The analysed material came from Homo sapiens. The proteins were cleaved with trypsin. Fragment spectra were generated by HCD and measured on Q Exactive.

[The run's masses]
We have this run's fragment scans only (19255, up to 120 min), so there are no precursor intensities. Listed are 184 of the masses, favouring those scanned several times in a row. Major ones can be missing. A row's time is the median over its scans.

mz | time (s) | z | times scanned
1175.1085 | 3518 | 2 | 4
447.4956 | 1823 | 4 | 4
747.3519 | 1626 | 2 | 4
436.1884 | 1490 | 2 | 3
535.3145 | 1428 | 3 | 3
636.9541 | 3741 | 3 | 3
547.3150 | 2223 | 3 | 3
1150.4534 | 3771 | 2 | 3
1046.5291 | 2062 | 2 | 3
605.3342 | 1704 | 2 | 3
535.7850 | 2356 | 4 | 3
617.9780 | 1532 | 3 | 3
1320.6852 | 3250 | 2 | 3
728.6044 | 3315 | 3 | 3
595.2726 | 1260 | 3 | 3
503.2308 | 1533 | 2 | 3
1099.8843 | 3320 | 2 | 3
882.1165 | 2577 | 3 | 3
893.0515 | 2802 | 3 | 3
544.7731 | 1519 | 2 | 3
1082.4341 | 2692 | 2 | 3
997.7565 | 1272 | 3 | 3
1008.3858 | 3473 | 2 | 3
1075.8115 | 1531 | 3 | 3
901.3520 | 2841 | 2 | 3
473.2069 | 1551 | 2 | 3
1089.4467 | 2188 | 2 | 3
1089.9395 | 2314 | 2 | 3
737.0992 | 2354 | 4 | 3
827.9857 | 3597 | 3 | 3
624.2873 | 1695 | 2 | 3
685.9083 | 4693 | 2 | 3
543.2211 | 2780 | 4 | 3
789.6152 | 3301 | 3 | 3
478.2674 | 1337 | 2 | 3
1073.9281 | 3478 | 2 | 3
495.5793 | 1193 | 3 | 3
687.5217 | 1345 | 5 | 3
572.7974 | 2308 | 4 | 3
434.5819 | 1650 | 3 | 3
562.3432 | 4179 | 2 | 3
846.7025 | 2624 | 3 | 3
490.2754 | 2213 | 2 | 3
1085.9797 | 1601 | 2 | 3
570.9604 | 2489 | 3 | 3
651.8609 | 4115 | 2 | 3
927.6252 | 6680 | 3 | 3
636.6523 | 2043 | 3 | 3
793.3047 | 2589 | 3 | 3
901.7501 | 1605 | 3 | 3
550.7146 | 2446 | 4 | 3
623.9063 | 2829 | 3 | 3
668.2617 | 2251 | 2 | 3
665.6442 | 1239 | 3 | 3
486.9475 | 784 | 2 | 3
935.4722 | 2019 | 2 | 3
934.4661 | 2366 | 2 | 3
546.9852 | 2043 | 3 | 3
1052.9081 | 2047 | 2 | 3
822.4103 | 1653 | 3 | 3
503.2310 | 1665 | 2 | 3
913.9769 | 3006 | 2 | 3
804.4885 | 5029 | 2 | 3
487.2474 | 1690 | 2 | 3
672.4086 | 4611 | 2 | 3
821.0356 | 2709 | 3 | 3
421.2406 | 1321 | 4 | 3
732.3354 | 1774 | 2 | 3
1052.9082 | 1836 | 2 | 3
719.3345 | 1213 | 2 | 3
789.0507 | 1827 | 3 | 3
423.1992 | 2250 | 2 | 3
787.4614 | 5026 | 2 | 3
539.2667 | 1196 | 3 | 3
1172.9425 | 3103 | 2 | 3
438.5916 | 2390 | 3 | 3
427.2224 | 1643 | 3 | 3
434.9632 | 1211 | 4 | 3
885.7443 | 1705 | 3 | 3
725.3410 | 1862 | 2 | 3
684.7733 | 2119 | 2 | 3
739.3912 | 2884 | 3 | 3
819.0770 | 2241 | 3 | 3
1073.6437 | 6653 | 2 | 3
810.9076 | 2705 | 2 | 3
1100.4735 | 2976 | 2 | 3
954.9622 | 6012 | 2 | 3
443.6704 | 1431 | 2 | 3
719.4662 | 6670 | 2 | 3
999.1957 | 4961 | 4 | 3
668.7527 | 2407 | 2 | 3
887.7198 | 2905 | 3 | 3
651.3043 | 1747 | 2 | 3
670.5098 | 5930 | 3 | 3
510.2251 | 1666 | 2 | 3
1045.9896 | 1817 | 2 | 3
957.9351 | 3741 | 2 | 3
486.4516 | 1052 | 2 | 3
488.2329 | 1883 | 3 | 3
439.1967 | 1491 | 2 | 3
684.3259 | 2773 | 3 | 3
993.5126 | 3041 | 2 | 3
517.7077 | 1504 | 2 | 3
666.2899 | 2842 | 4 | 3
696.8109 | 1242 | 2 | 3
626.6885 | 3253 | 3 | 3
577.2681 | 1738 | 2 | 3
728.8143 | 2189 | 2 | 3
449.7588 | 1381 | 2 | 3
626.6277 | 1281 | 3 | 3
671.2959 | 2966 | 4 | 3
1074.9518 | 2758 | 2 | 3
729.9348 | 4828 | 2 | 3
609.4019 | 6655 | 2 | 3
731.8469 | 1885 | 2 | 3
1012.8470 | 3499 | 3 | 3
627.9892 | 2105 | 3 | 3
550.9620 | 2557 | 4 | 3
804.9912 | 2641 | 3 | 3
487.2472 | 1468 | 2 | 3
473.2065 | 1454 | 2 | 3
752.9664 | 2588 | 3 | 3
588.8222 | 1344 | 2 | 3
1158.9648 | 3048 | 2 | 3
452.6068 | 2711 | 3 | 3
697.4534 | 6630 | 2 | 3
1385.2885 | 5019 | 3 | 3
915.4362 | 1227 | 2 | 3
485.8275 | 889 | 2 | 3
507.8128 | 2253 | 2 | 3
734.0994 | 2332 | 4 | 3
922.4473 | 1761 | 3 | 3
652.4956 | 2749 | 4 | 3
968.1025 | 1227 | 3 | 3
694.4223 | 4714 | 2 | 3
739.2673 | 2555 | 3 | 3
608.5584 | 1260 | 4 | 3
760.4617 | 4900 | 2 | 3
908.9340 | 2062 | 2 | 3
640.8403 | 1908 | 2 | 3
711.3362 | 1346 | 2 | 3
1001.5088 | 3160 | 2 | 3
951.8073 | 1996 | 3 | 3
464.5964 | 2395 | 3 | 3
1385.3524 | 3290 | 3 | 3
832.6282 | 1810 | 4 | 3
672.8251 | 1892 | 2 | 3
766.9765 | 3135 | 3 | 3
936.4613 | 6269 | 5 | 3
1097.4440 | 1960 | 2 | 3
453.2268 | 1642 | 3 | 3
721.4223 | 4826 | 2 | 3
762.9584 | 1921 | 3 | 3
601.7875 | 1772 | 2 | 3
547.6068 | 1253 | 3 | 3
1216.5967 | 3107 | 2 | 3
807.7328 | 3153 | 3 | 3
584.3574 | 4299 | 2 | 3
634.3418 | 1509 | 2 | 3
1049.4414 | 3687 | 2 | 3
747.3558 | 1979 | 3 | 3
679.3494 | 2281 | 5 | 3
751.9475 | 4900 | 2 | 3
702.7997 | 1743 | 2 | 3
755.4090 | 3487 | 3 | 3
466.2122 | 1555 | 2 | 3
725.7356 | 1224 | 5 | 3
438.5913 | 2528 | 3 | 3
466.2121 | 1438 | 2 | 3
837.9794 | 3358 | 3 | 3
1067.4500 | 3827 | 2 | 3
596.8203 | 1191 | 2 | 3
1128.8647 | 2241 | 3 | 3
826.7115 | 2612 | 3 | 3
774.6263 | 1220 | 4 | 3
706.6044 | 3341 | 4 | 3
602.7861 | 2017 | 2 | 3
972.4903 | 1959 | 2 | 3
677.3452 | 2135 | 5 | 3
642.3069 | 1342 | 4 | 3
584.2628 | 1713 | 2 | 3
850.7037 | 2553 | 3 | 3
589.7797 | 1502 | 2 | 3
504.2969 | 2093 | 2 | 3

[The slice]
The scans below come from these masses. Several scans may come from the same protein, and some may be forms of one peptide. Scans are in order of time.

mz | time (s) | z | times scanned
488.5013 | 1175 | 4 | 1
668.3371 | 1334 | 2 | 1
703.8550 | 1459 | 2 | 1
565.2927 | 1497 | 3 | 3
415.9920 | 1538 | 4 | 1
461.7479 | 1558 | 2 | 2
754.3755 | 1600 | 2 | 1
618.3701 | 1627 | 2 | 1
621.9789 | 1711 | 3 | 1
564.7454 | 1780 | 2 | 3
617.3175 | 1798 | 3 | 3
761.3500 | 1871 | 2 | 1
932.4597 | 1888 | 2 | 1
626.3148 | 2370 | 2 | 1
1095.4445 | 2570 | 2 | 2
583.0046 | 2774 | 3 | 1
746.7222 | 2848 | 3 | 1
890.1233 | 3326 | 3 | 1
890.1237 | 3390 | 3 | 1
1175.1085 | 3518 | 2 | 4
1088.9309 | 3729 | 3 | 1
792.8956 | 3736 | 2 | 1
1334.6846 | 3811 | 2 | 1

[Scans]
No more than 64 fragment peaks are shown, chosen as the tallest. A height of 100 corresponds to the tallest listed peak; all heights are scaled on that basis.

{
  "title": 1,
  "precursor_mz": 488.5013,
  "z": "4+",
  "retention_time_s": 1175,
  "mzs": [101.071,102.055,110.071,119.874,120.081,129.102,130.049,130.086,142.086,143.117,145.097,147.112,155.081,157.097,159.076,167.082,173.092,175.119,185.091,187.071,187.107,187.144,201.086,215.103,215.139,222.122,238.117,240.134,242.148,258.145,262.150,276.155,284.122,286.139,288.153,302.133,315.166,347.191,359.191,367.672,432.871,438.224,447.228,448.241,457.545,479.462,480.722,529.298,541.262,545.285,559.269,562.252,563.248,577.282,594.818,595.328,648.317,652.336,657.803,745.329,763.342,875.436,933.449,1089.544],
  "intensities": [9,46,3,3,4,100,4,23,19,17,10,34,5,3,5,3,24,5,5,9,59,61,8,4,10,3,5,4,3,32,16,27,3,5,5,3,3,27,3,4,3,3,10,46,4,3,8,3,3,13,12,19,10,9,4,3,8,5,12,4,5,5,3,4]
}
Identified fragments: 129.102 -> y1-H2O; 187.144 -> a2; 187.107 -> int VD-CO; 448.241 -> y4; 102.055 -> immonium E; 147.112 -> y1; 258.145 -> y2-H2O; 276.155 -> y2; 347.191 -> y3; 173.092 -> int TA; 130.086 -> y1-NH3; 545.285 -> b10²⁺; 559.269 -> y5-H2O; 145.097 -> int TA-CO; 215.139 -> b2; 187.071 -> int GE; 577.282 -> y5; 201.086 -> int AE; 648.317 -> y6; 159.076 -> int GE-CO; 763.342 -> y7; 652.336 -> b12²⁺; 288.153 -> int TK(+58.01); 286.139 -> int AVD; 155.081 -> int TA-H2O; 745.329 -> y7-H2O; 215.103 -> int VD; 594.818 -> b11²⁺; 933.449 -> y9; 284.122 -> int AET-H2O; 529.298 -> b5; 359.191 -> int TK(+58.01)A; 302.133 -> int AET; 315.166 -> int KGE
First choice: TLKGETTTK(+58.01)AVDAETAEK - 65%; or TLK(+58.01)GETTTKAVDAETAEK - 5%
Same sequence; the site is what is uncertain.

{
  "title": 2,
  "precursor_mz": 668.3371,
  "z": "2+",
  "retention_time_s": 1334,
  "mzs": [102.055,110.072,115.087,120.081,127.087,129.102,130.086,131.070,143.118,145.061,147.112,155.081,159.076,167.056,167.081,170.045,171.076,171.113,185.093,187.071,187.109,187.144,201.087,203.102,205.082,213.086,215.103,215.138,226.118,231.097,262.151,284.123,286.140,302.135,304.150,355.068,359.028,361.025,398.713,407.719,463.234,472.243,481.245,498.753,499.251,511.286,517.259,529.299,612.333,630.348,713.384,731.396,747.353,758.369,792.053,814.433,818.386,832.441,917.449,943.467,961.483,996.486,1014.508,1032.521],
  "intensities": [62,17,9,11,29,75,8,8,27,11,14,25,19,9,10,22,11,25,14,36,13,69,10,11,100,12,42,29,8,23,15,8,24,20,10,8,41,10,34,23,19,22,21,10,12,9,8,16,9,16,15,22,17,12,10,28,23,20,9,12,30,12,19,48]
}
Identified fragments: 205.082 -> y2; 187.144 -> a2; 102.055 -> immonium E; 1032.521 -> b10; 215.103 -> int VD; 187.071 -> y2-H2O; 961.483 -> b9; 215.138 -> b2; 814.433 -> b8-H2O; 143.118 -> int AV-CO; 171.113 -> int AV; 286.140 -> y3-H2O; 407.719 -> b8-H2O²⁺; 231.097 -> int ET; 472.243 -> b9-H2O²⁺; 731.396 -> b7; 481.245 -> b9²⁺; 302.135 -> int TEA; 832.441 -> b8; 1014.508 -> b10-H2O; 529.299 -> b5; 630.348 -> b6; 713.384 -> b7-H2O; 185.093 -> int TT-H2O; 187.109 -> int VD-CO; 943.467 -> b9-H2O; 213.086 -> int ET-H2O; 203.102 -> int TT; 201.087 -> int EA; 304.150 -> y3; 612.333 -> b6-H2O; 511.286 -> b5-H2O; 284.123 -> int TEA-H2O
First choice: TLKGETTTEAVDA - 99%

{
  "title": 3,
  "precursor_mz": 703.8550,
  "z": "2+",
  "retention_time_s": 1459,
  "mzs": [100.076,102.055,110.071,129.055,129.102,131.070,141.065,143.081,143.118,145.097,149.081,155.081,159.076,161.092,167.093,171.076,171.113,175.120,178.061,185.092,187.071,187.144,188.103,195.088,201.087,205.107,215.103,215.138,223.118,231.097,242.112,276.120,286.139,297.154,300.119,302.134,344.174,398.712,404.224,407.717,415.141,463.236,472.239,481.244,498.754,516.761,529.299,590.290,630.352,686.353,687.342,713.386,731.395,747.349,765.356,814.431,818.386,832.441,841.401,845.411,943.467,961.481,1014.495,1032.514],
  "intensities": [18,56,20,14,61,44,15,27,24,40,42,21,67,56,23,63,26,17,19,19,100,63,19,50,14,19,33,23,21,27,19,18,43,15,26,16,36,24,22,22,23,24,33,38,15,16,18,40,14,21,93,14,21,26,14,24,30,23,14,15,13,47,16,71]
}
Relative to scan 2, this peptide measures about 71.04 Da heavier. Shared peaks include scan 2's b2, b5, b6, b7, b8, b9, b9²⁺ and b10. Shifted by that mass: scan 2's y2 to 276.120 (y3 here).
Identified fragments: 1032.514 -> b10; 187.144 -> a2; 161.092 -> y2; 102.055 -> immonium E; 961.481 -> b9; 286.139 -> int AVD; 481.244 -> b9²⁺; 472.239 -> b9-H2O²⁺; 143.081 -> y2-H2O; 814.431 -> b8-H2O; 832.441 -> b8; 215.138 -> b2; 407.717 -> b8-H2O²⁺; 731.395 -> b7; 276.120 -> y3; 529.299 -> b5; 516.761 -> b10²⁺; 1014.495 -> b10-H2O; 302.134 -> int TEA; 630.352 -> b6; 713.386 -> b7-H2O; 943.467 -> b9-H2O
First choice: TLKGETTTEAVDAA - 99%

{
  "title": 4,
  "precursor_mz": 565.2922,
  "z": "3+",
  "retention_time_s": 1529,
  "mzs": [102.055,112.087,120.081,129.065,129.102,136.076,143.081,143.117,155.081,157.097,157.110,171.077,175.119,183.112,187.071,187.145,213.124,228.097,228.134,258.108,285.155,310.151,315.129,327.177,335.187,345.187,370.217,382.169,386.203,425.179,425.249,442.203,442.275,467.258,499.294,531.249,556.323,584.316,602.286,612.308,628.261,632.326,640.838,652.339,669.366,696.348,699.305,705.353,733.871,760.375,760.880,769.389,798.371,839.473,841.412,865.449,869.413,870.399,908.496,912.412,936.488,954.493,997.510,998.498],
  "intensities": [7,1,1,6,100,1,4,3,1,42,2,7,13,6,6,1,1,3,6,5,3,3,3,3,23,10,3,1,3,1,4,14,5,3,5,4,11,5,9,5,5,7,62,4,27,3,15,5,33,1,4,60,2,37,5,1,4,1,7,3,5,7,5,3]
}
Identified fragments: 640.838 -> y14²⁺; 733.871 -> y16²⁺; 335.187 -> y6²⁺; 699.305 -> b10; 175.119 -> y1; 102.055 -> immonium E; 632.326 -> y14-NH3²⁺; 228.134 -> b3; 129.065 -> b2; 705.353 -> y15²⁺; 285.155 -> b4; 696.348 -> y15-H2O²⁺; 912.412 -> b12; 157.110 -> y1-H2O; 112.087 -> immonium R-NH3; 760.375 -> b18²⁺
First choice: AGVGEGGGGGGRLGH(+15.99)GRAR - 35%

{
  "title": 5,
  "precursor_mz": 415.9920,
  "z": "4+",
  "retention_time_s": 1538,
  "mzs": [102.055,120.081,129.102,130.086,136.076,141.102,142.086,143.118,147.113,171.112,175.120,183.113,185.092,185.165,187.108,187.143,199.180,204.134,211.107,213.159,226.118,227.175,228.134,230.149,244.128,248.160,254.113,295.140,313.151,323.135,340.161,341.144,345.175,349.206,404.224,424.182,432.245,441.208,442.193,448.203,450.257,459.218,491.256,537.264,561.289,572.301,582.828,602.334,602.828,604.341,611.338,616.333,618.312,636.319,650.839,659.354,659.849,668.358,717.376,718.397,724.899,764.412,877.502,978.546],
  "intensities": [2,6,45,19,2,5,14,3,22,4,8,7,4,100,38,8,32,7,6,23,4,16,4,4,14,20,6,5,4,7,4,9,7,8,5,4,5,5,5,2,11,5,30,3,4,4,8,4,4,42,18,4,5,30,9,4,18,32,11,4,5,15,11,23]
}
Identified fragments: 185.165 -> a2; 129.102 -> y1-H2O; 668.358 -> y12²⁺; 636.319 -> y6; 213.159 -> b2; 978.546 -> y9; 147.113 -> y1; 248.160 -> y2; 130.086 -> y1-NH3; 659.849 -> y12-NH3²⁺; 611.338 -> y11²⁺; 764.412 -> y7; 244.128 -> int GK(+58.01); 450.257 -> y4; 877.502 -> y8; 582.828 -> y10²⁺; 349.206 -> y3; 345.175 -> int GK(+58.01)T; 618.312 -> y6-H2O; 724.899 -> y13²⁺; 459.218 -> int NGK(+58.01)T; 432.245 -> y4-H2O; 230.149 -> y2-H2O; 659.354 -> y12-H2O²⁺; 602.828 -> y11-NH3²⁺; 228.134 -> int IN; 561.289 -> y5-H2O; 602.334 -> y11-H2O²⁺; 102.055 -> immonium E
First choice: LVINGK(+58.01)TLKGETTTK - 75%

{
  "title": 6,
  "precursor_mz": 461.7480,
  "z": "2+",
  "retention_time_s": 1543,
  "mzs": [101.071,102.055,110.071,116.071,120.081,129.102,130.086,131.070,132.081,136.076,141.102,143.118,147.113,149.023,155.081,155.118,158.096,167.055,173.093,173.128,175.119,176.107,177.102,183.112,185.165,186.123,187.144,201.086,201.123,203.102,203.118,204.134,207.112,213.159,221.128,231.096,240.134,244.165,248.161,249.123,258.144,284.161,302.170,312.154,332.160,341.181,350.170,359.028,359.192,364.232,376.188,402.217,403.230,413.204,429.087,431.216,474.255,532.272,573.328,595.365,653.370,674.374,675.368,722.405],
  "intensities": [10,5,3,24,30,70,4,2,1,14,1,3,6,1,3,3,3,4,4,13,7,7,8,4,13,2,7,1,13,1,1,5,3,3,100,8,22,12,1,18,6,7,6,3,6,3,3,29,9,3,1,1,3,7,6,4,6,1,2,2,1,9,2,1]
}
Identified fragments: 221.128 -> a2; 120.081 -> immonium F; 116.071 -> y1; 249.123 -> b2; 244.165 -> y2; 674.374 -> y6; 359.192 -> int TEK; 284.161 -> int TVT-H2O; 474.255 -> y4; 332.160 -> b3-H2O; 302.170 -> int TVT; 102.055 -> immonium E; 431.216 -> int TVTE; 341.181 -> int TEK-H2O; 350.170 -> b3; 573.328 -> y5; 402.217 -> y7-H2O²⁺; 532.272 -> b5-H2O
First choice: TFTVTEKP - 98%

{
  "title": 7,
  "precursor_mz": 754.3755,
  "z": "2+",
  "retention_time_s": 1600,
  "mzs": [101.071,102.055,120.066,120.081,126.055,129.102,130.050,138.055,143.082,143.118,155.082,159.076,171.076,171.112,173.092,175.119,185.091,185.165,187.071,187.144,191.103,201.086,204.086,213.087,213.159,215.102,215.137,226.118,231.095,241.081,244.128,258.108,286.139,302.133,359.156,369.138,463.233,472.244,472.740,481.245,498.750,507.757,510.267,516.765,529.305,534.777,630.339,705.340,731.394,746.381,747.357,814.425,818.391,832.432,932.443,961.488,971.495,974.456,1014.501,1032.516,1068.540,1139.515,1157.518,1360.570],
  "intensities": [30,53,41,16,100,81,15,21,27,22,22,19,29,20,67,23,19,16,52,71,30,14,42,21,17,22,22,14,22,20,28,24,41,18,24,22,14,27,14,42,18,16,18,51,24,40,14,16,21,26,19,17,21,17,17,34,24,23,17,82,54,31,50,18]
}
Relative to scan 3, this peptide measures about 101.04 Da heavier. The peaks in common include that scan's b5, b6, b7, b8, b9, b9²⁺, b10 and b10²⁺.
Identified fragments: 1032.516 -> b10; 187.144 -> a2; 173.092 -> y2-H2O; 102.055 -> y1-H2O; 516.765 -> b10²⁺; 481.245 -> b9²⁺; 286.139 -> int AVD; 120.066 -> y1; 961.488 -> b9; 191.103 -> y2; 244.128 -> y3-H2O; 472.244 -> b9-H2O²⁺; 359.156 -> y4-H2O; 258.108 -> int DAA; 529.305 -> b5; 215.137 -> b2; 731.394 -> b7; 302.133 -> int TEA; 832.432 -> b8; 1014.501 -> b10-H2O; 814.425 -> b8-H2O; 507.757 -> b10-H2O²⁺; 630.339 -> b6; 472.740 -> b9-NH3²⁺
First choice: TLKGETTTEAVDAAT - 99%

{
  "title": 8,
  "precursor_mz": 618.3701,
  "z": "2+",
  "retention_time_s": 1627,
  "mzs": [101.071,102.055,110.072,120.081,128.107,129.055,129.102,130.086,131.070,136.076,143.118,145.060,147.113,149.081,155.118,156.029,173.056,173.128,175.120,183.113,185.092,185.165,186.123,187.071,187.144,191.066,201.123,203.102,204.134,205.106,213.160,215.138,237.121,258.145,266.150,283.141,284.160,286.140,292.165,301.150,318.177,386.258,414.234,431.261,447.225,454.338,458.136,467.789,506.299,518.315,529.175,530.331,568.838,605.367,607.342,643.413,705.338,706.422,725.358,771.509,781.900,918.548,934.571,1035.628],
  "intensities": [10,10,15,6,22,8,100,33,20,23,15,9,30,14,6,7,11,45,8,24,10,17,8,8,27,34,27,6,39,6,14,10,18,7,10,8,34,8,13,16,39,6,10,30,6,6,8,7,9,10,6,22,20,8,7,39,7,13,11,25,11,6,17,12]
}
Identified fragments: 129.102 -> y1-H2O; 173.128 -> a2; 318.177 -> y3; 204.134 -> y2; 643.413 -> y6; 284.160 -> b3-H2O; 130.086 -> y1-NH3; 431.261 -> y4; 147.113 -> y1; 201.123 -> b2; 771.509 -> y7; 183.113 -> b2-H2O; 136.076 -> immonium Y; 530.331 -> y5; 568.838 -> y10²⁺; 934.571 -> y8; 185.165 -> int LV-CO; 301.150 -> y3-NH3; 213.160 -> int LV; 292.165 -> int YK; 1035.628 -> y9; 185.092 -> int TT-H2O; 414.234 -> y4-NH3; 518.315 -> y9²⁺; 506.299 -> int TYKL; 186.123 -> y2-H2O; 467.789 -> y8²⁺; 203.102 -> int TT; 447.225 -> b4-H2O; 454.338 -> int KLVI; 386.258 -> y7²⁺
First choice: VTTYKLVINGK - 99%

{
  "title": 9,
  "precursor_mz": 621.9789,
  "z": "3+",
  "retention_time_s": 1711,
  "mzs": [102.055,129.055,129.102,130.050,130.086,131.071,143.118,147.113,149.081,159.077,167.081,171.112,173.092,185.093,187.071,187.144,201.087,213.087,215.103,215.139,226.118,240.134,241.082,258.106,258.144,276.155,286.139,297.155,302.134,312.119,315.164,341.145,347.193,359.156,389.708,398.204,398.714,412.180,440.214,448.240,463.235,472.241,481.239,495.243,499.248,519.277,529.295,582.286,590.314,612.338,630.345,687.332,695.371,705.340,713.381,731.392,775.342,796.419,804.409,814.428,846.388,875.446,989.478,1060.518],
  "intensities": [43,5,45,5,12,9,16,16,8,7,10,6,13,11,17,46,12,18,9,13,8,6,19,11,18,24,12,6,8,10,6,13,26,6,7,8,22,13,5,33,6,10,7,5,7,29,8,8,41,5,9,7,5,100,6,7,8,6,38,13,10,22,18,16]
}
Against scan 7, this peptide measures about 356.18 Da heavier. The peaks in common include scan 7's b2, b5, b6 and b7.
Identified fragments: 705.340 -> y7; 187.144 -> a2; 129.102 -> y1-H2O; 102.055 -> immonium E; 590.314 -> y6; 804.409 -> y8; 448.240 -> y4; 519.277 -> y5; 347.193 -> y3; 276.155 -> y2; 875.446 -> y9; 258.144 -> y2-H2O; 989.478 -> b9; 187.071 -> int GE; 147.113 -> y1; 143.118 -> int AV-CO; 1060.518 -> b10; 173.092 -> int AT; 215.139 -> b2; 201.087 -> int EA; 286.139 -> int AVD; 130.086 -> y1-NH3; 258.106 -> int DAA; 630.345 -> b6; 215.103 -> int VD; 302.134 -> int TAE; 529.295 -> b5; 731.392 -> b7; 687.332 -> y7-H2O; 159.077 -> int GE-CO; 171.112 -> int AV; 297.155 -> int KGE-H2O; 315.164 -> int KGE; 359.156 -> int DAAT; 713.381 -> b7-H2O; 612.338 -> b6-H2O; 495.243 -> b9²⁺
First choice: TLKGETTT(+27.99)EAVDAATAEK - 70%

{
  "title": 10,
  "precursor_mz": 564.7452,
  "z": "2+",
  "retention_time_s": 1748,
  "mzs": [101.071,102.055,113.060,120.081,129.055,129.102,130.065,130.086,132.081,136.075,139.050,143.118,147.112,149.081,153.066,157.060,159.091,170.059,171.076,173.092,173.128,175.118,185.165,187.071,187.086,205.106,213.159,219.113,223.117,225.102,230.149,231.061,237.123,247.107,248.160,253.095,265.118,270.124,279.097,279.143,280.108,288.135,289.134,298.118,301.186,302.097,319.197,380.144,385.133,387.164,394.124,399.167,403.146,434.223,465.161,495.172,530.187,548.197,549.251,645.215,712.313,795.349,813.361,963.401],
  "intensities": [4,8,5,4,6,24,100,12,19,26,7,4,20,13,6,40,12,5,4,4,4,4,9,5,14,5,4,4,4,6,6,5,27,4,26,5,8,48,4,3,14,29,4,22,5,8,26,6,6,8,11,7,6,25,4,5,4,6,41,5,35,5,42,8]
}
Identified fragments: 813.361 -> y7; 549.251 -> y5; 712.313 -> y6; 288.135 -> a2; 237.123 -> int TY-CO; 136.075 -> immonium Y; 248.160 -> y2; 319.197 -> y3; 434.223 -> y4; 129.102 -> y1-H2O; 298.118 -> b2-H2O; 147.112 -> y1; 130.086 -> y1-NH3; 159.091 -> immonium W; 394.124 -> int YDD; 302.097 -> int DDA; 265.118 -> int TY; 102.055 -> a1; 399.167 -> b3-H2O; 403.146 -> int DDAT; 380.144 -> int TYD; 230.149 -> y2-H2O; 795.349 -> y7-H2O; 495.172 -> int TYDD; 301.186 -> y3-H2O; 187.071 -> int DA; 231.061 -> int DD; 173.092 -> int AT; 279.097 -> int YD; 465.161 -> int YDDA; 247.107 -> int TY-H2O
First choice: EWTYDDATK - 99%

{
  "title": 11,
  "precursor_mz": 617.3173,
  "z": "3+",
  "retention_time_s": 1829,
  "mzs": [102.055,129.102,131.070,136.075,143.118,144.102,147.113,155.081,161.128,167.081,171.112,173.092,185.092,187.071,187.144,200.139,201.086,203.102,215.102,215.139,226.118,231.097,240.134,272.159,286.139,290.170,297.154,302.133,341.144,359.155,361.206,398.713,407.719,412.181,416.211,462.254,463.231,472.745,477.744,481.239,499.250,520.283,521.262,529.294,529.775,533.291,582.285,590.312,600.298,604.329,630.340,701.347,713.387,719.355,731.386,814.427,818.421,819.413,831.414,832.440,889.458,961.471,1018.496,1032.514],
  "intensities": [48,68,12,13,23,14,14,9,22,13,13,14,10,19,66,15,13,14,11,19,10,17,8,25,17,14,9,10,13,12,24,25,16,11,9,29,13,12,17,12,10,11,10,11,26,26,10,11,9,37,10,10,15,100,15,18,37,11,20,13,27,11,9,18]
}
Compared with scan 7, this peptide measures about 342.19 Da heavier. Shared peaks include scan 7's b2, b5, b6, b7, b8, b9, b9²⁺ and b10. Moved by the same mass: that scan's y1 to 462.254 (y4 here), y2 to 533.291 (y5 here).
Identified fragments: 719.355 -> y7; 129.102 -> y1-H2O; 187.144 -> a2; 102.055 -> immonium E; 818.421 -> y8; 604.329 -> y6; 462.254 -> y4; 889.458 -> y9; 533.291 -> y5; 272.159 -> y2-H2O; 361.206 -> y3; 143.118 -> int AV-CO; 215.139 -> b2; 187.071 -> int GE; 814.427 -> b8-H2O; 1032.514 -> b10; 231.097 -> int ET; 286.139 -> int AVD; 407.719 -> b8-H2O²⁺; 731.386 -> b7; 713.387 -> b7-H2O; 173.092 -> int AT; 290.170 -> y2; 203.102 -> int TT; 147.113 -> y1; 832.440 -> b8; 171.112 -> int AV; 201.086 -> int EA; 481.239 -> b9²⁺; 359.155 -> int DAAT; 215.102 -> int VD; 961.471 -> b9; 529.294 -> b5; 630.340 -> b6; 185.092 -> int TT-H2O; 302.133 -> int TEA; 701.347 -> y7-H2O; 1018.496 -> y10; 155.081 -> int AT-H2O; 416.211 -> int KGET
First choice: TLKGETTTEAVDAATAE(+14.02)K - 60%; or TLKGETTTEAVDAATAEK(+14.02) - 30%
Same sequence; the site is what is uncertain.

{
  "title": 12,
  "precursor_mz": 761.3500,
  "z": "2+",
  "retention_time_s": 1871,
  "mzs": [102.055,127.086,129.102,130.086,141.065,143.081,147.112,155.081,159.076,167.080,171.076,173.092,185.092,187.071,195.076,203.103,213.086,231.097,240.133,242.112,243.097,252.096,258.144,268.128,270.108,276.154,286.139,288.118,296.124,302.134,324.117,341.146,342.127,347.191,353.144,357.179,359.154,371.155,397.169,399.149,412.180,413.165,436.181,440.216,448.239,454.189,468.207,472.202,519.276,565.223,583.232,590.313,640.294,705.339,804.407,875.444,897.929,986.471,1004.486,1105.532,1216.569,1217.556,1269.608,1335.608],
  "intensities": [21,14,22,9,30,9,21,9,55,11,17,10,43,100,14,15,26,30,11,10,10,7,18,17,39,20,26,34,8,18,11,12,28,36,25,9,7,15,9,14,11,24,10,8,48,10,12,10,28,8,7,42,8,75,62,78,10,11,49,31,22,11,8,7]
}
Identified fragments: 187.071 -> b2; 875.444 -> y9; 705.339 -> y7; 804.407 -> y8; 159.076 -> a2; 1004.486 -> y10; 448.239 -> y4; 590.313 -> y6; 270.108 -> b3-H2O; 347.191 -> y3; 288.118 -> b3; 1105.532 -> y11; 231.097 -> int ET; 519.276 -> y5; 286.139 -> int AVD; 213.086 -> int ET-H2O; 129.102 -> y1-H2O; 1216.569 -> y12-H2O; 102.055 -> immonium E; 147.112 -> y1; 276.154 -> y2; 302.134 -> int TEA; 258.144 -> y2-H2O; 203.103 -> int ET-CO; 399.149 -> b4-H2O; 986.471 -> y10-H2O; 1217.556 -> y12-NH3; 173.092 -> int AT; 143.081 -> int AA; 155.081 -> int AT-H2O; 357.179 -> int AVDA; 130.086 -> y1-NH3; 359.154 -> int DAAT
First choice: GETT(+27.99)TEAVDAATAEK - 90%

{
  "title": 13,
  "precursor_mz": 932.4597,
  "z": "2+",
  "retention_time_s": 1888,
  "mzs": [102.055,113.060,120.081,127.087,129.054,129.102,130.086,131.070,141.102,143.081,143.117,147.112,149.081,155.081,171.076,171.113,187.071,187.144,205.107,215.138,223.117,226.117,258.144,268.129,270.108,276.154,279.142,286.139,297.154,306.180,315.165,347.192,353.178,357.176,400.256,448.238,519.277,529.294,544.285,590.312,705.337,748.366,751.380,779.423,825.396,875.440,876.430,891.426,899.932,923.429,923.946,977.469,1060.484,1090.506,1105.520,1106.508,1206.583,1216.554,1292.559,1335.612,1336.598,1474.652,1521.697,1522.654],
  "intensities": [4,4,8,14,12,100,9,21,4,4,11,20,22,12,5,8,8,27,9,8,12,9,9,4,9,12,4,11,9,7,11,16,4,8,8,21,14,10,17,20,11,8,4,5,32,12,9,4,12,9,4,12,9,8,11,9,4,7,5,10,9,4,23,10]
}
Relative to scan 12, this peptide measures about 342.22 Da heavier. Shared peaks include that scan's y2, y3, y4, y5, y6, y7, y9 and y11. Shifted by that mass: scan 12's b2 to 529.294 (b5 here).
Identified fragments: 129.102 -> y1-H2O; 825.396 -> y16²⁺; 187.144 -> a2; 1521.697 -> y15; 448.238 -> y4; 147.112 -> y1; 590.312 -> y6; 347.192 -> y3; 519.277 -> y5; 276.154 -> y2; 875.440 -> y9; 286.139 -> int AVD; 315.165 -> int KGE; 705.337 -> y7; 1105.520 -> y11; 1335.612 -> y13; 529.294 -> b5; 297.154 -> int KGE-H2O; 130.086 -> y1-NH3; 258.144 -> y2-H2O; 215.138 -> b2; 357.176 -> int AVDA; 400.256 -> b4; 1206.583 -> y12; 102.055 -> immonium E; 923.946 -> precursor-NH3²⁺
First choice: TLKGET(+27.99)TTEAVDAATAEK - 80%; or TLKGETT(+27.99)TEAVDAATAEK - 10%
Same sequence; the site is what is uncertain.

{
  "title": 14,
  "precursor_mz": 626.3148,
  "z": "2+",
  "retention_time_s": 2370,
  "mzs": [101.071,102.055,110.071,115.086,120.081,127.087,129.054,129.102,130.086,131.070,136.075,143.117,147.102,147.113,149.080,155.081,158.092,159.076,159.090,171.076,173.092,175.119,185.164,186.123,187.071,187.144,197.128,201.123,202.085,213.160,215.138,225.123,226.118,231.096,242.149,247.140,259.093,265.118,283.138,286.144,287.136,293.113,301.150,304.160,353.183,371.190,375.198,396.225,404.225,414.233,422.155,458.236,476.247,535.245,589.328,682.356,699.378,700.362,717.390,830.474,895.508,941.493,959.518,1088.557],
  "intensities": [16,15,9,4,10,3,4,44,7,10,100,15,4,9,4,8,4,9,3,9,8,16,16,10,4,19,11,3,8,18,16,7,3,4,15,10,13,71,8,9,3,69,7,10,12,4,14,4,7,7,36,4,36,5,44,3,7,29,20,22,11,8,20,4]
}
Identified fragments: 136.075 -> immonium Y; 265.118 -> a2; 293.113 -> b2; 129.102 -> y1-H2O; 422.155 -> b3; 700.362 -> y6-NH3; 830.474 -> y7; 959.518 -> y8; 717.390 -> y6; 101.071 -> immonium Q; 102.055 -> immonium E; 259.093 -> int EE; 286.144 -> y5-H2O²⁺; 147.113 -> y1; 130.086 -> y1-NH3; 699.378 -> y6-H2O; 535.245 -> b4; 231.096 -> int EE-CO; 1088.557 -> y9
First choice: YEELKAQQDK - 99%

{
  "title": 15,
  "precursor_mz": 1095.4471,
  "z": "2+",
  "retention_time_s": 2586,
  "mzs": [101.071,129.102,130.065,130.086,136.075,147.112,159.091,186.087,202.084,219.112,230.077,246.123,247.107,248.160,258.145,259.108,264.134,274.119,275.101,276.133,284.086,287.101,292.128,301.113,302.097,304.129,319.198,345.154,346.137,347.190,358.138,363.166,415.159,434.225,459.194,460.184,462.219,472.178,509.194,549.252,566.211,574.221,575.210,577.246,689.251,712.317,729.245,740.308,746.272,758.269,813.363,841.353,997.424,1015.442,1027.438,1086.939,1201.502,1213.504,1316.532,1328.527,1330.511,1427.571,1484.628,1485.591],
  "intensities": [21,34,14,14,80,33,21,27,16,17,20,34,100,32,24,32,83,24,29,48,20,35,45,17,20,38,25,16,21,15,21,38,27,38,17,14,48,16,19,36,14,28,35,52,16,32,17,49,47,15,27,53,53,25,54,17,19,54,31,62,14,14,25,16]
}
Compared with scan 10, the neutral mass is about 1061.40 Da heavier. Shared peaks include that scan's y1, y2, y3, y4, y5 and y6.
Identified fragments: 264.134 -> a2; 136.075 -> immonium Y; 1328.527 -> y11; 1027.438 -> y8; 1213.504 -> y10; 841.353 -> y7; 746.272 -> b7-NH3; 292.128 -> b2; 434.225 -> y4; 363.166 -> b3; 549.252 -> y5; 575.210 -> b5-NH3; 287.101 -> int DNG; 129.102 -> y1-H2O; 147.112 -> y1; 712.317 -> y6; 248.160 -> y2; 275.101 -> b2-NH3; 574.221 -> b5-H2O; 186.087 -> int AN; 415.159 -> int ANDN; 1484.628 -> y13; 319.198 -> y3; 274.119 -> b2-H2O; 159.091 -> immonium W; 101.071 -> a1; 346.137 -> b3-NH3; 230.077 -> int ND; 302.097 -> int DGE; 284.086 -> int DGE-H2O; 301.113 -> int AND; 1086.939 -> precursor-NH3²⁺; 459.194 -> b4-H2O; 345.154 -> b3-H2O; 689.251 -> b6-NH3; 202.084 -> int ND-CO; 130.086 -> y1-NH3; 460.184 -> b4-NH3
First choice: QYANDNGVDGEWT(+27.99)YDDATK - 50%; or QYANDNGVDGEWTYDDAT(+27.99)K - 20%
Same sequence; the site is what is uncertain.

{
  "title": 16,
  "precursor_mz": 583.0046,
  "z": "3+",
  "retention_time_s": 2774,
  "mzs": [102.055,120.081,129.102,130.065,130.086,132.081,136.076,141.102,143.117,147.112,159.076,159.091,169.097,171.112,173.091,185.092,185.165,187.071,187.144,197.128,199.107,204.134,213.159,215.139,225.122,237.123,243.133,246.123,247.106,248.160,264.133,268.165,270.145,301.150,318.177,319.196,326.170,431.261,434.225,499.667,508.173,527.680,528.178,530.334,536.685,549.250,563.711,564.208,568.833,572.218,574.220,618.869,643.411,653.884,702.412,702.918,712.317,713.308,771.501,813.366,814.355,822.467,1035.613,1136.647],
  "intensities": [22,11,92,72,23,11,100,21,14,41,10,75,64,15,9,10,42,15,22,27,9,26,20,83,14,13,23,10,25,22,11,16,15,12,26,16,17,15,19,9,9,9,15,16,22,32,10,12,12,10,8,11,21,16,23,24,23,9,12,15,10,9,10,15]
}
Relative to scan 8, the neutral mass is about 511.27 Da heavier. Recurring here: that scan's y2, y3, y4, y5, y6, y7, y9 and y10²⁺.
Identified fragments: 136.076 -> immonium Y; 129.102 -> y1-H2O; 215.139 -> a2; 147.112 -> y1; 318.177 -> y3; 204.134 -> y2; 702.918 -> y13²⁺ iso1; 243.133 -> b2; 130.086 -> y1-NH3; 702.412 -> y13²⁺; 102.055 -> a1; 643.411 -> y6; 326.170 -> b3-H2O; 653.884 -> y12²⁺; 268.165 -> int PAV; 530.334 -> y5; 270.145 -> int TPA; 431.261 -> y4; 1136.647 -> y10; 225.122 -> b2-H2O; 301.150 -> y3-NH3; 568.833 -> y10²⁺; 771.501 -> y7; 1035.613 -> y9
First choice: ELTPAVTTYKLVINGK - 99%

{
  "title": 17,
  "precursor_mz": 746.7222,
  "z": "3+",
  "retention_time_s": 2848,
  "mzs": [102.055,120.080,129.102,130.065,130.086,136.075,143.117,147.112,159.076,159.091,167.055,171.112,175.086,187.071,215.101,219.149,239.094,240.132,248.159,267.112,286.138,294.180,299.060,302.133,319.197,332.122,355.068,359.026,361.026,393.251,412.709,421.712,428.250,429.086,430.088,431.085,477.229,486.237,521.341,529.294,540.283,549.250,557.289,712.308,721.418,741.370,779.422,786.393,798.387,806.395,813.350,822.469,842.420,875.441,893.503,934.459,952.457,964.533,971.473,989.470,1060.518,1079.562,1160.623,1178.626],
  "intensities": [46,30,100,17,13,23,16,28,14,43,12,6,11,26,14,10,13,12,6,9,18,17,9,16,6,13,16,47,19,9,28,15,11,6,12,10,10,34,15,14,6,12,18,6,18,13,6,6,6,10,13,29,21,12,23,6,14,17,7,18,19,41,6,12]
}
Identified fragments: 129.102 -> y1-H2O; 102.055 -> a1; 1079.562 -> y10; 486.237 -> b9-H2O²⁺; 120.080 -> immonium F; 822.469 -> y7; 147.112 -> y1; 187.071 -> int GE; 893.503 -> y8; 842.420 -> b8-H2O; 1060.518 -> b10; 989.470 -> b9; 557.289 -> b5; 721.418 -> y6; 286.138 -> int AVD; 964.533 -> y9; 294.180 -> y2; 143.117 -> int AV-CO; 302.133 -> int TEA; 521.341 -> y4; 421.712 -> b8-H2O²⁺; 215.101 -> int VD; 529.294 -> a5; 159.076 -> int GE-CO; 130.086 -> y1-NH3; 741.370 -> b7-H2O; 1178.626 -> y11; 428.250 -> b4; 393.251 -> y3; 971.473 -> b9-H2O; 171.112 -> int AV; 540.283 -> y10²⁺; 1160.623 -> y11-H2O; 934.459 -> y18²⁺
First choice: (+27.99)-TLKGETTTEAVDAATAEKVFK - 70%; or T(+27.99)LKGETTTEAVDAATAEKVFK - 20%
Same sequence; the site is what is uncertain.

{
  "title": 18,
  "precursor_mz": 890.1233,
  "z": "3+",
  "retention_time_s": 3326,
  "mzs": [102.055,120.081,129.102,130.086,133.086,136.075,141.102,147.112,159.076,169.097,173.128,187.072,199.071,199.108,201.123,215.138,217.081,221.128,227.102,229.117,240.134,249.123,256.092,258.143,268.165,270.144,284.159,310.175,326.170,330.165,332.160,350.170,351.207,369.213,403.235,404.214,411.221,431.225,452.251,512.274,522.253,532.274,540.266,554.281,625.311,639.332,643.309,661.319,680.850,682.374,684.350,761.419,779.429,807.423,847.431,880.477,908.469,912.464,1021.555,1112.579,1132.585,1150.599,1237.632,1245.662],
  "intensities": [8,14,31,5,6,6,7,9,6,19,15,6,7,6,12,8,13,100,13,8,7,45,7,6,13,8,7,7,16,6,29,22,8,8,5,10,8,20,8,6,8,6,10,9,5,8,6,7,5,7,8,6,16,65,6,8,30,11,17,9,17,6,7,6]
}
Identified fragments: 221.128 -> a2; 807.423 -> b7; 249.123 -> b2; 129.102 -> y1-H2O; 908.469 -> y8; 332.160 -> b3-H2O; 350.170 -> b3; 431.225 -> b4-H2O; 169.097 -> int PA; 1132.585 -> b10; 1021.555 -> y9; 326.170 -> int PEV; 779.429 -> a7; 173.128 -> int TV-CO; 120.081 -> immonium F; 227.102 -> int PE; 268.165 -> int PAV; 217.081 -> int SE; 201.123 -> int TV; 540.266 -> y4; 404.214 -> b7²⁺; 554.281 -> int PEVID; 147.112 -> y1; 229.117 -> int EV; 522.253 -> y4-H2O; 215.138 -> int LT; 270.144 -> int TPA; 369.213 -> int TPAV; 639.332 -> y5; 102.055 -> immonium E; 411.221 -> y3; 661.319 -> b6-H2O; 1237.632 -> y11; 240.134 -> int EK-H2O; 310.175 -> y2; 199.071 -> int SE-H2O; 141.102 -> int PA-CO; 1150.599 -> y10; 159.076 -> int AS; 136.075 -> immonium Y; 199.108 -> int TP; 330.165 -> int VTE; 532.274 -> b5-H2O; 1245.662 -> b11; 258.143 -> int EK; 187.072 -> int DA; 680.850 -> b12²⁺; 130.086 -> y1-NH3
First choice: TFTVTEKPEVIDASELTPAVT(+27.99)TYK - 75%; or TFTVTEKPEVIDASELTPAVTT(+27.99)YK - 5%; or TFTVTEKPEVIDASELT(+27.99)PAVTTYK - 5%
Same sequence; the site is what is uncertain.

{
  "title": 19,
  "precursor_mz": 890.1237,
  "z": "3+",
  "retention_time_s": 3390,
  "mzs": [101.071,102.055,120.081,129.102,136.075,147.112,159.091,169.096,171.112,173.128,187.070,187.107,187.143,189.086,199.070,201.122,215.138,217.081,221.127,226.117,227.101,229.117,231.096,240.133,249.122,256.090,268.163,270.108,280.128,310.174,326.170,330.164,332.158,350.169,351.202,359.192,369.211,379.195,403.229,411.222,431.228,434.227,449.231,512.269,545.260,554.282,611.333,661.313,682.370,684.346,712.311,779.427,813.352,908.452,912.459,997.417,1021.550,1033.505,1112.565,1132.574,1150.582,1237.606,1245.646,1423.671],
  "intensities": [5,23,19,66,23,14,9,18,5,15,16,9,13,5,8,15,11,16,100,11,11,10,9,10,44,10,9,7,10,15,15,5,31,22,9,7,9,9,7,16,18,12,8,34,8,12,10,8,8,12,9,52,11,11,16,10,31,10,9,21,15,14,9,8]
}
Identified fragments: 221.127 -> a2; 129.102 -> y1-H2O; 779.427 -> y7; 249.122 -> b2; 512.269 -> y4; 332.158 -> b3-H2O; 1021.550 -> y9; 136.075 -> immonium Y; 102.055 -> immonium E; 350.169 -> b3; 1132.574 -> b10; 120.081 -> immonium F; 169.096 -> int PA; 431.228 -> b4-H2O; 187.070 -> int DA; 411.222 -> y3; 217.081 -> int SE; 1150.582 -> y10; 201.122 -> int TV; 173.128 -> int TV-CO; 326.170 -> int PEV; 310.174 -> y2; 147.112 -> y1; 1237.606 -> y11; 554.282 -> int PEVID; 227.101 -> int PE; 1033.505 -> b9; 229.117 -> int EV; 611.333 -> y5; 268.163 -> int PAV; 369.211 -> int PAVT; 231.096 -> int TE; 1423.671 -> y13; 682.370 -> y6; 449.231 -> b4; 661.313 -> b6-H2O; 199.070 -> int SE-H2O; 359.192 -> int TEK; 189.086 -> int SE-CO; 330.164 -> int VTE; 171.112 -> int AV
First choice: TFTVTEKPEVIDASELT(+27.99)PAVTTYK - 90%

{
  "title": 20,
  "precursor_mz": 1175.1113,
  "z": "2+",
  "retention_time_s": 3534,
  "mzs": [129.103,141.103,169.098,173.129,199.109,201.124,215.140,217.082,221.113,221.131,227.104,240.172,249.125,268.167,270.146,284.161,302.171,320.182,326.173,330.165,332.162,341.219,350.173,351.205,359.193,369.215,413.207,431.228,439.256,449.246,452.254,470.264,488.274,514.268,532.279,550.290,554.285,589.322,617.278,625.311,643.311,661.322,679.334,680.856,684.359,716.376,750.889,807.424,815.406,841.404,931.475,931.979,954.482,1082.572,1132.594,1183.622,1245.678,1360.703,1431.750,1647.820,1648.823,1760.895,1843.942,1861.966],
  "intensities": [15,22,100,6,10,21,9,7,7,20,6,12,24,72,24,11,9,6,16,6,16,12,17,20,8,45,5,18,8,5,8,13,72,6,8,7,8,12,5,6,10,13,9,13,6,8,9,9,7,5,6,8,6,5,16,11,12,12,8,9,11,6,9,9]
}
Compared with scan 19, the neutral mass is about 319.14 Da lighter. Recurring here: that scan's b2, b3 and b10.
Identified fragments: 169.098 -> int PA; 268.167 -> int PAV; 488.274 -> y5; 369.215 -> int TPAV; 270.146 -> int TPA; 249.125 -> b2; 141.103 -> int PA-CO; 201.124 -> int TV; 221.131 -> a2; 431.228 -> b4-H2O; 350.173 -> b3; 1132.594 -> b10; 332.162 -> b3-H2O; 326.173 -> int PEV; 661.322 -> b6-H2O; 680.856 -> b12²⁺; 470.264 -> y5-H2O; 589.322 -> y6; 1245.678 -> b11; 1360.703 -> b12; 1648.823 -> b15 iso1; 199.109 -> int TP; 679.334 -> b6; 215.140 -> int LT; 1861.966 -> b17; 807.424 -> b7; 750.889 -> b14-H2O²⁺; 302.171 -> y3-H2O; 1647.820 -> b15; 1843.942 -> b17-H2O; 439.256 -> int PEVI; 532.279 -> b5-H2O; 931.979 -> b17²⁺ iso1; 554.285 -> int PEVID; 359.193 -> int TEK; 1431.750 -> b13; 716.376 -> b13²⁺; 815.406 -> b15-H2O²⁺; 221.113 -> y2; 550.290 -> b5; 217.082 -> int SE; 173.129 -> int TV-CO; 227.104 -> int PE; 320.182 -> y3; 1760.895 -> b16; 330.165 -> int VTE; 931.475 -> b17²⁺; 449.246 -> b4
First choice: TFTVTEKPEVIDASELTPAVTT - 99%

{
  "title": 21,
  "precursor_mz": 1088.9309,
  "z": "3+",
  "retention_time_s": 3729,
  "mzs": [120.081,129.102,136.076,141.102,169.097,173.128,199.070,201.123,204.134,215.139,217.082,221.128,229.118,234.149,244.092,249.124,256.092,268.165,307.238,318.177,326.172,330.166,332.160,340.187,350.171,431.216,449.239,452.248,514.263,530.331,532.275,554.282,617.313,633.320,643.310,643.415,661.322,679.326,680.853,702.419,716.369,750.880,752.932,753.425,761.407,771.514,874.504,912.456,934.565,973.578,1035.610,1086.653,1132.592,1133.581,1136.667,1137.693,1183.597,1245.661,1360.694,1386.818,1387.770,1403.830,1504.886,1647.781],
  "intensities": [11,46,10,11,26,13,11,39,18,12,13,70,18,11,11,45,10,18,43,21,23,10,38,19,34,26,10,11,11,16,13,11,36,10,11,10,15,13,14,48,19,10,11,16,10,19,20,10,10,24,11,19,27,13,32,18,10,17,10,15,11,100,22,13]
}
Against scan 20, the neutral mass is about 915.56 Da heavier. Shared peaks include scan 20's b3, b4, b6, b10, b11, b12, b12²⁺ and b13²⁺. Moved by the same mass: scan 20's y2 to 1136.667 (y10 here), y5 to 1403.830 (y13 here), y6 to 1504.886 (y14 here).
Identified fragments: 1403.830 -> y13; 221.128 -> a2; 702.419 -> y13²⁺; 129.102 -> y1-H2O; 249.124 -> b2; 201.123 -> int TV; 332.160 -> b3-H2O; 350.171 -> b3; 1136.667 -> y10; 1132.592 -> b10; 431.216 -> int TVTE; 169.097 -> int PA; 326.172 -> int PEV; 1504.886 -> y14; 318.177 -> y3; 771.514 -> y7; 716.369 -> b13²⁺; 229.118 -> int EV; 268.165 -> int PAV; 204.134 -> y2; 1245.661 -> b11; 530.331 -> y5; 1386.818 -> y13-NH3; 661.322 -> b6-H2O; 680.853 -> b12²⁺; 217.082 -> int SE; 1647.781 -> b15; 532.275 -> b5-H2O; 173.128 -> int TV-CO; 679.326 -> b6; 215.139 -> int LT; 141.102 -> int PA-CO; 752.932 -> y14²⁺; 120.081 -> immonium F; 199.070 -> int SE-H2O; 1035.610 -> y9; 554.282 -> int PEVID; 449.239 -> b4; 1360.694 -> b12; 750.880 -> b14-H2O²⁺; 643.415 -> y6; 934.565 -> y8; 136.076 -> immonium Y; 633.320 -> int PAVTTY; 330.166 -> int VTE
First choice: TFTVTEKPEVIDASELTPAVTTYKLVINGK - 90%

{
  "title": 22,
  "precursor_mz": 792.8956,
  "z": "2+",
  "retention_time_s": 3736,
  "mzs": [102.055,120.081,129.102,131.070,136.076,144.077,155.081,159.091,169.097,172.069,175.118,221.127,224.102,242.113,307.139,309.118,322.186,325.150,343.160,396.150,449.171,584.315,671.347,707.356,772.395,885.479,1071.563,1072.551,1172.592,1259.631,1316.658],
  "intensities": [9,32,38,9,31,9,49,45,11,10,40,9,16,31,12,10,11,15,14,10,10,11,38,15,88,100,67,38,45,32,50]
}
Identified fragments: 885.479 -> y7; 772.395 -> y6; 1071.563 -> y8; 1316.658 -> y11; 155.081 -> int PG; 159.091 -> immonium W; 175.118 -> y1; 671.347 -> y5; 120.081 -> immonium F; 1259.631 -> y10; 136.076 -> immonium Y; 242.113 -> int PGS; 224.102 -> int PGS-H2O; 707.356 -> y12²⁺; 343.160 -> int PGST; 322.186 -> y2; 584.315 -> y4; 396.150 -> b5-NH3; 172.069 -> b2; 309.118 -> b4-NH3; 144.077 -> a2
First choice: GNPGSTWLTSYVFR - 99%

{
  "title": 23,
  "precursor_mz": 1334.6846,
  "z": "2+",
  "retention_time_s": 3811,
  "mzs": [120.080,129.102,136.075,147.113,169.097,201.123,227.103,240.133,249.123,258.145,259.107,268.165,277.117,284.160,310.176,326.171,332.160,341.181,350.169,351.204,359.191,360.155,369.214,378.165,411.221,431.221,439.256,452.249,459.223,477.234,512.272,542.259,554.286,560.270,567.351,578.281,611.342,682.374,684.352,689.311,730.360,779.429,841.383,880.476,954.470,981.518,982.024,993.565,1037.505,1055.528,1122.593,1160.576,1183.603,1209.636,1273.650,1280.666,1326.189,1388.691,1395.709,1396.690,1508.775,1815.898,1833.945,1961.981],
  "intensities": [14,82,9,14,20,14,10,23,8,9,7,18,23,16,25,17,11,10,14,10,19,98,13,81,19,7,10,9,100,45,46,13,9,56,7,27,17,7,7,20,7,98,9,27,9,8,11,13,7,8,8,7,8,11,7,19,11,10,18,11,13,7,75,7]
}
Same neutral mass as scan 19, at another charge, but 7 min later. A modification may sit on another residue here, which would move the fragments between the two sites. The peaks in common include that scan's y1, y2, y3, y4, y5, y6 and y7.
Identified fragments: 459.223 -> b4-H2O; 779.429 -> y7; 360.155 -> b3-H2O; 129.102 -> y1-H2O; 378.165 -> b3; 1833.945 -> y17; 560.270 -> b5-H2O; 512.272 -> y4; 477.234 -> b4; 578.281 -> b5; 880.476 -> y8; 310.176 -> y2; 240.133 -> int EK-H2O; 277.117 -> b2; 169.097 -> int PA; 689.311 -> b6-H2O; 411.221 -> y3; 359.191 -> int TEK; 1280.666 -> y12; 268.165 -> int PAV; 1395.709 -> y13; 611.342 -> y5; 326.171 -> int PEV; 120.080 -> immonium F; 350.169 -> a3; 201.123 -> int TV; 147.113 -> y1; 1508.775 -> y14; 993.565 -> y9; 369.214 -> int TPAV; 1326.189 -> precursor-NH3²⁺; 982.024 -> y18²⁺ iso1; 1209.636 -> y11; 227.103 -> int PE; 1388.691 -> b12; 341.181 -> int TEK-H2O; 439.256 -> int PEVI; 258.145 -> int EK; 136.075 -> immonium Y; 981.518 -> y18²⁺; 1122.593 -> y10; 249.123 -> a2; 1160.576 -> b10; 1273.650 -> b11; 682.374 -> y6; 730.360 -> b13²⁺; 259.107 -> b2-H2O
First choice: (+27.99)-TFTVTEKPEVIDASELTPAVTTYK - 90%

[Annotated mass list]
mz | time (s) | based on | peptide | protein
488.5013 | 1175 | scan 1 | TLKGETTTK(+58.01)AVDAETAEK (uncertain) | spg of Streptococcus sp., a contaminant, if the peptide is right
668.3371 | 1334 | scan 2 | TLKGETTTEAVDA | spg of Streptococcus sp., a contaminant
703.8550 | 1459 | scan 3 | TLKGETTTEAVDAA | spg of Streptococcus sp., a contaminant
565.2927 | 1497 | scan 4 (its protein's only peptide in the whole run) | AGVGEGGGGGGRLGH(+15.99)GRAR (only a guess) | PLCL2, if the peptide is right (rests on one peptide)
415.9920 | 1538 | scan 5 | LVINGK(+58.01)TLKGETTTK (uncertain) | spg of Streptococcus sp., a contaminant, if the peptide is right
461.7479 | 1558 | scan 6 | TFTVTEKP | spg of Streptococcus sp., a contaminant
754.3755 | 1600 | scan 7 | TLKGETTTEAVDAAT | spg of Streptococcus sp., a contaminant
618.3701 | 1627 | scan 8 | VTTYKLVINGK | spg of Streptococcus sp., a contaminant
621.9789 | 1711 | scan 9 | TLKGETTT(+27.99)EAVDAATAEK (uncertain) | spg of Streptococcus sp., a contaminant, if the peptide is right
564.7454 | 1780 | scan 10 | EWTYDDATK | spg of Streptococcus sp., a contaminant
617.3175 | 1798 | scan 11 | TLKGETTTEAVDAATAE(+14.02)K (site uncertain) | spg of Streptococcus sp., a contaminant
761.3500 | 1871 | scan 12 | GETT(+27.99)TEAVDAATAEK | spg of Streptococcus sp., a contaminant
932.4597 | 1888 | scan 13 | TLKGET(+27.99)TTEAVDAATAEK (site uncertain) | spg of Streptococcus sp., a contaminant
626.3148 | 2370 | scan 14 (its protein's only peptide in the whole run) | YEELKAQQDK | TPR (rests on one peptide)
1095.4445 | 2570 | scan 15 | QYANDNGVDGEWT(+27.99)YDDATK (uncertain) | spg of Streptococcus sp., a contaminant, if the peptide is right
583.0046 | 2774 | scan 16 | ELTPAVTTYKLVINGK | spg of Streptococcus sp., a contaminant
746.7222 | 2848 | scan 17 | (+27.99)-TLKGETTTEAVDAATAEKVFK (site uncertain) | spg of Streptococcus sp., a contaminant
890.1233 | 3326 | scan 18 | TFTVTEKPEVIDASELTPAVT(+27.99)TYK (site uncertain) | spg of Streptococcus sp., a contaminant
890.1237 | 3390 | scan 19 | TFTVTEKPEVIDASELT(+27.99)PAVTTYK | spg of Streptococcus sp., a contaminant
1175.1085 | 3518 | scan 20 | TFTVTEKPEVIDASELTPAVTT | spg of Streptococcus sp., a contaminant
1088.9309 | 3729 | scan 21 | TFTVTEKPEVIDASELTPAVTTYKLVINGK | spg of Streptococcus sp., a contaminant
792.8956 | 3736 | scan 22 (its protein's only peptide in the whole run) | GNPGSTWLTSYVFR | C3P1 (rests on one peptide)
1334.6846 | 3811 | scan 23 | (+27.99)-TFTVTEKPEVIDASELTPAVTTYK | spg of Streptococcus sp., a contaminant

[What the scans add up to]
- Scans 2, 3, 6, 7, 8, 10, 11, 12, 13, 16, 17, 18, 19, 20, 21 and 23: 13 peptides of Immunoglobulin G-binding protein G (spg, P06654, Streptococcus sp.), a common contaminant. These scans cover residues 237-257 and 268-306 of its 448 residues. Scans 1, 5, 9 and 15 may belong here too.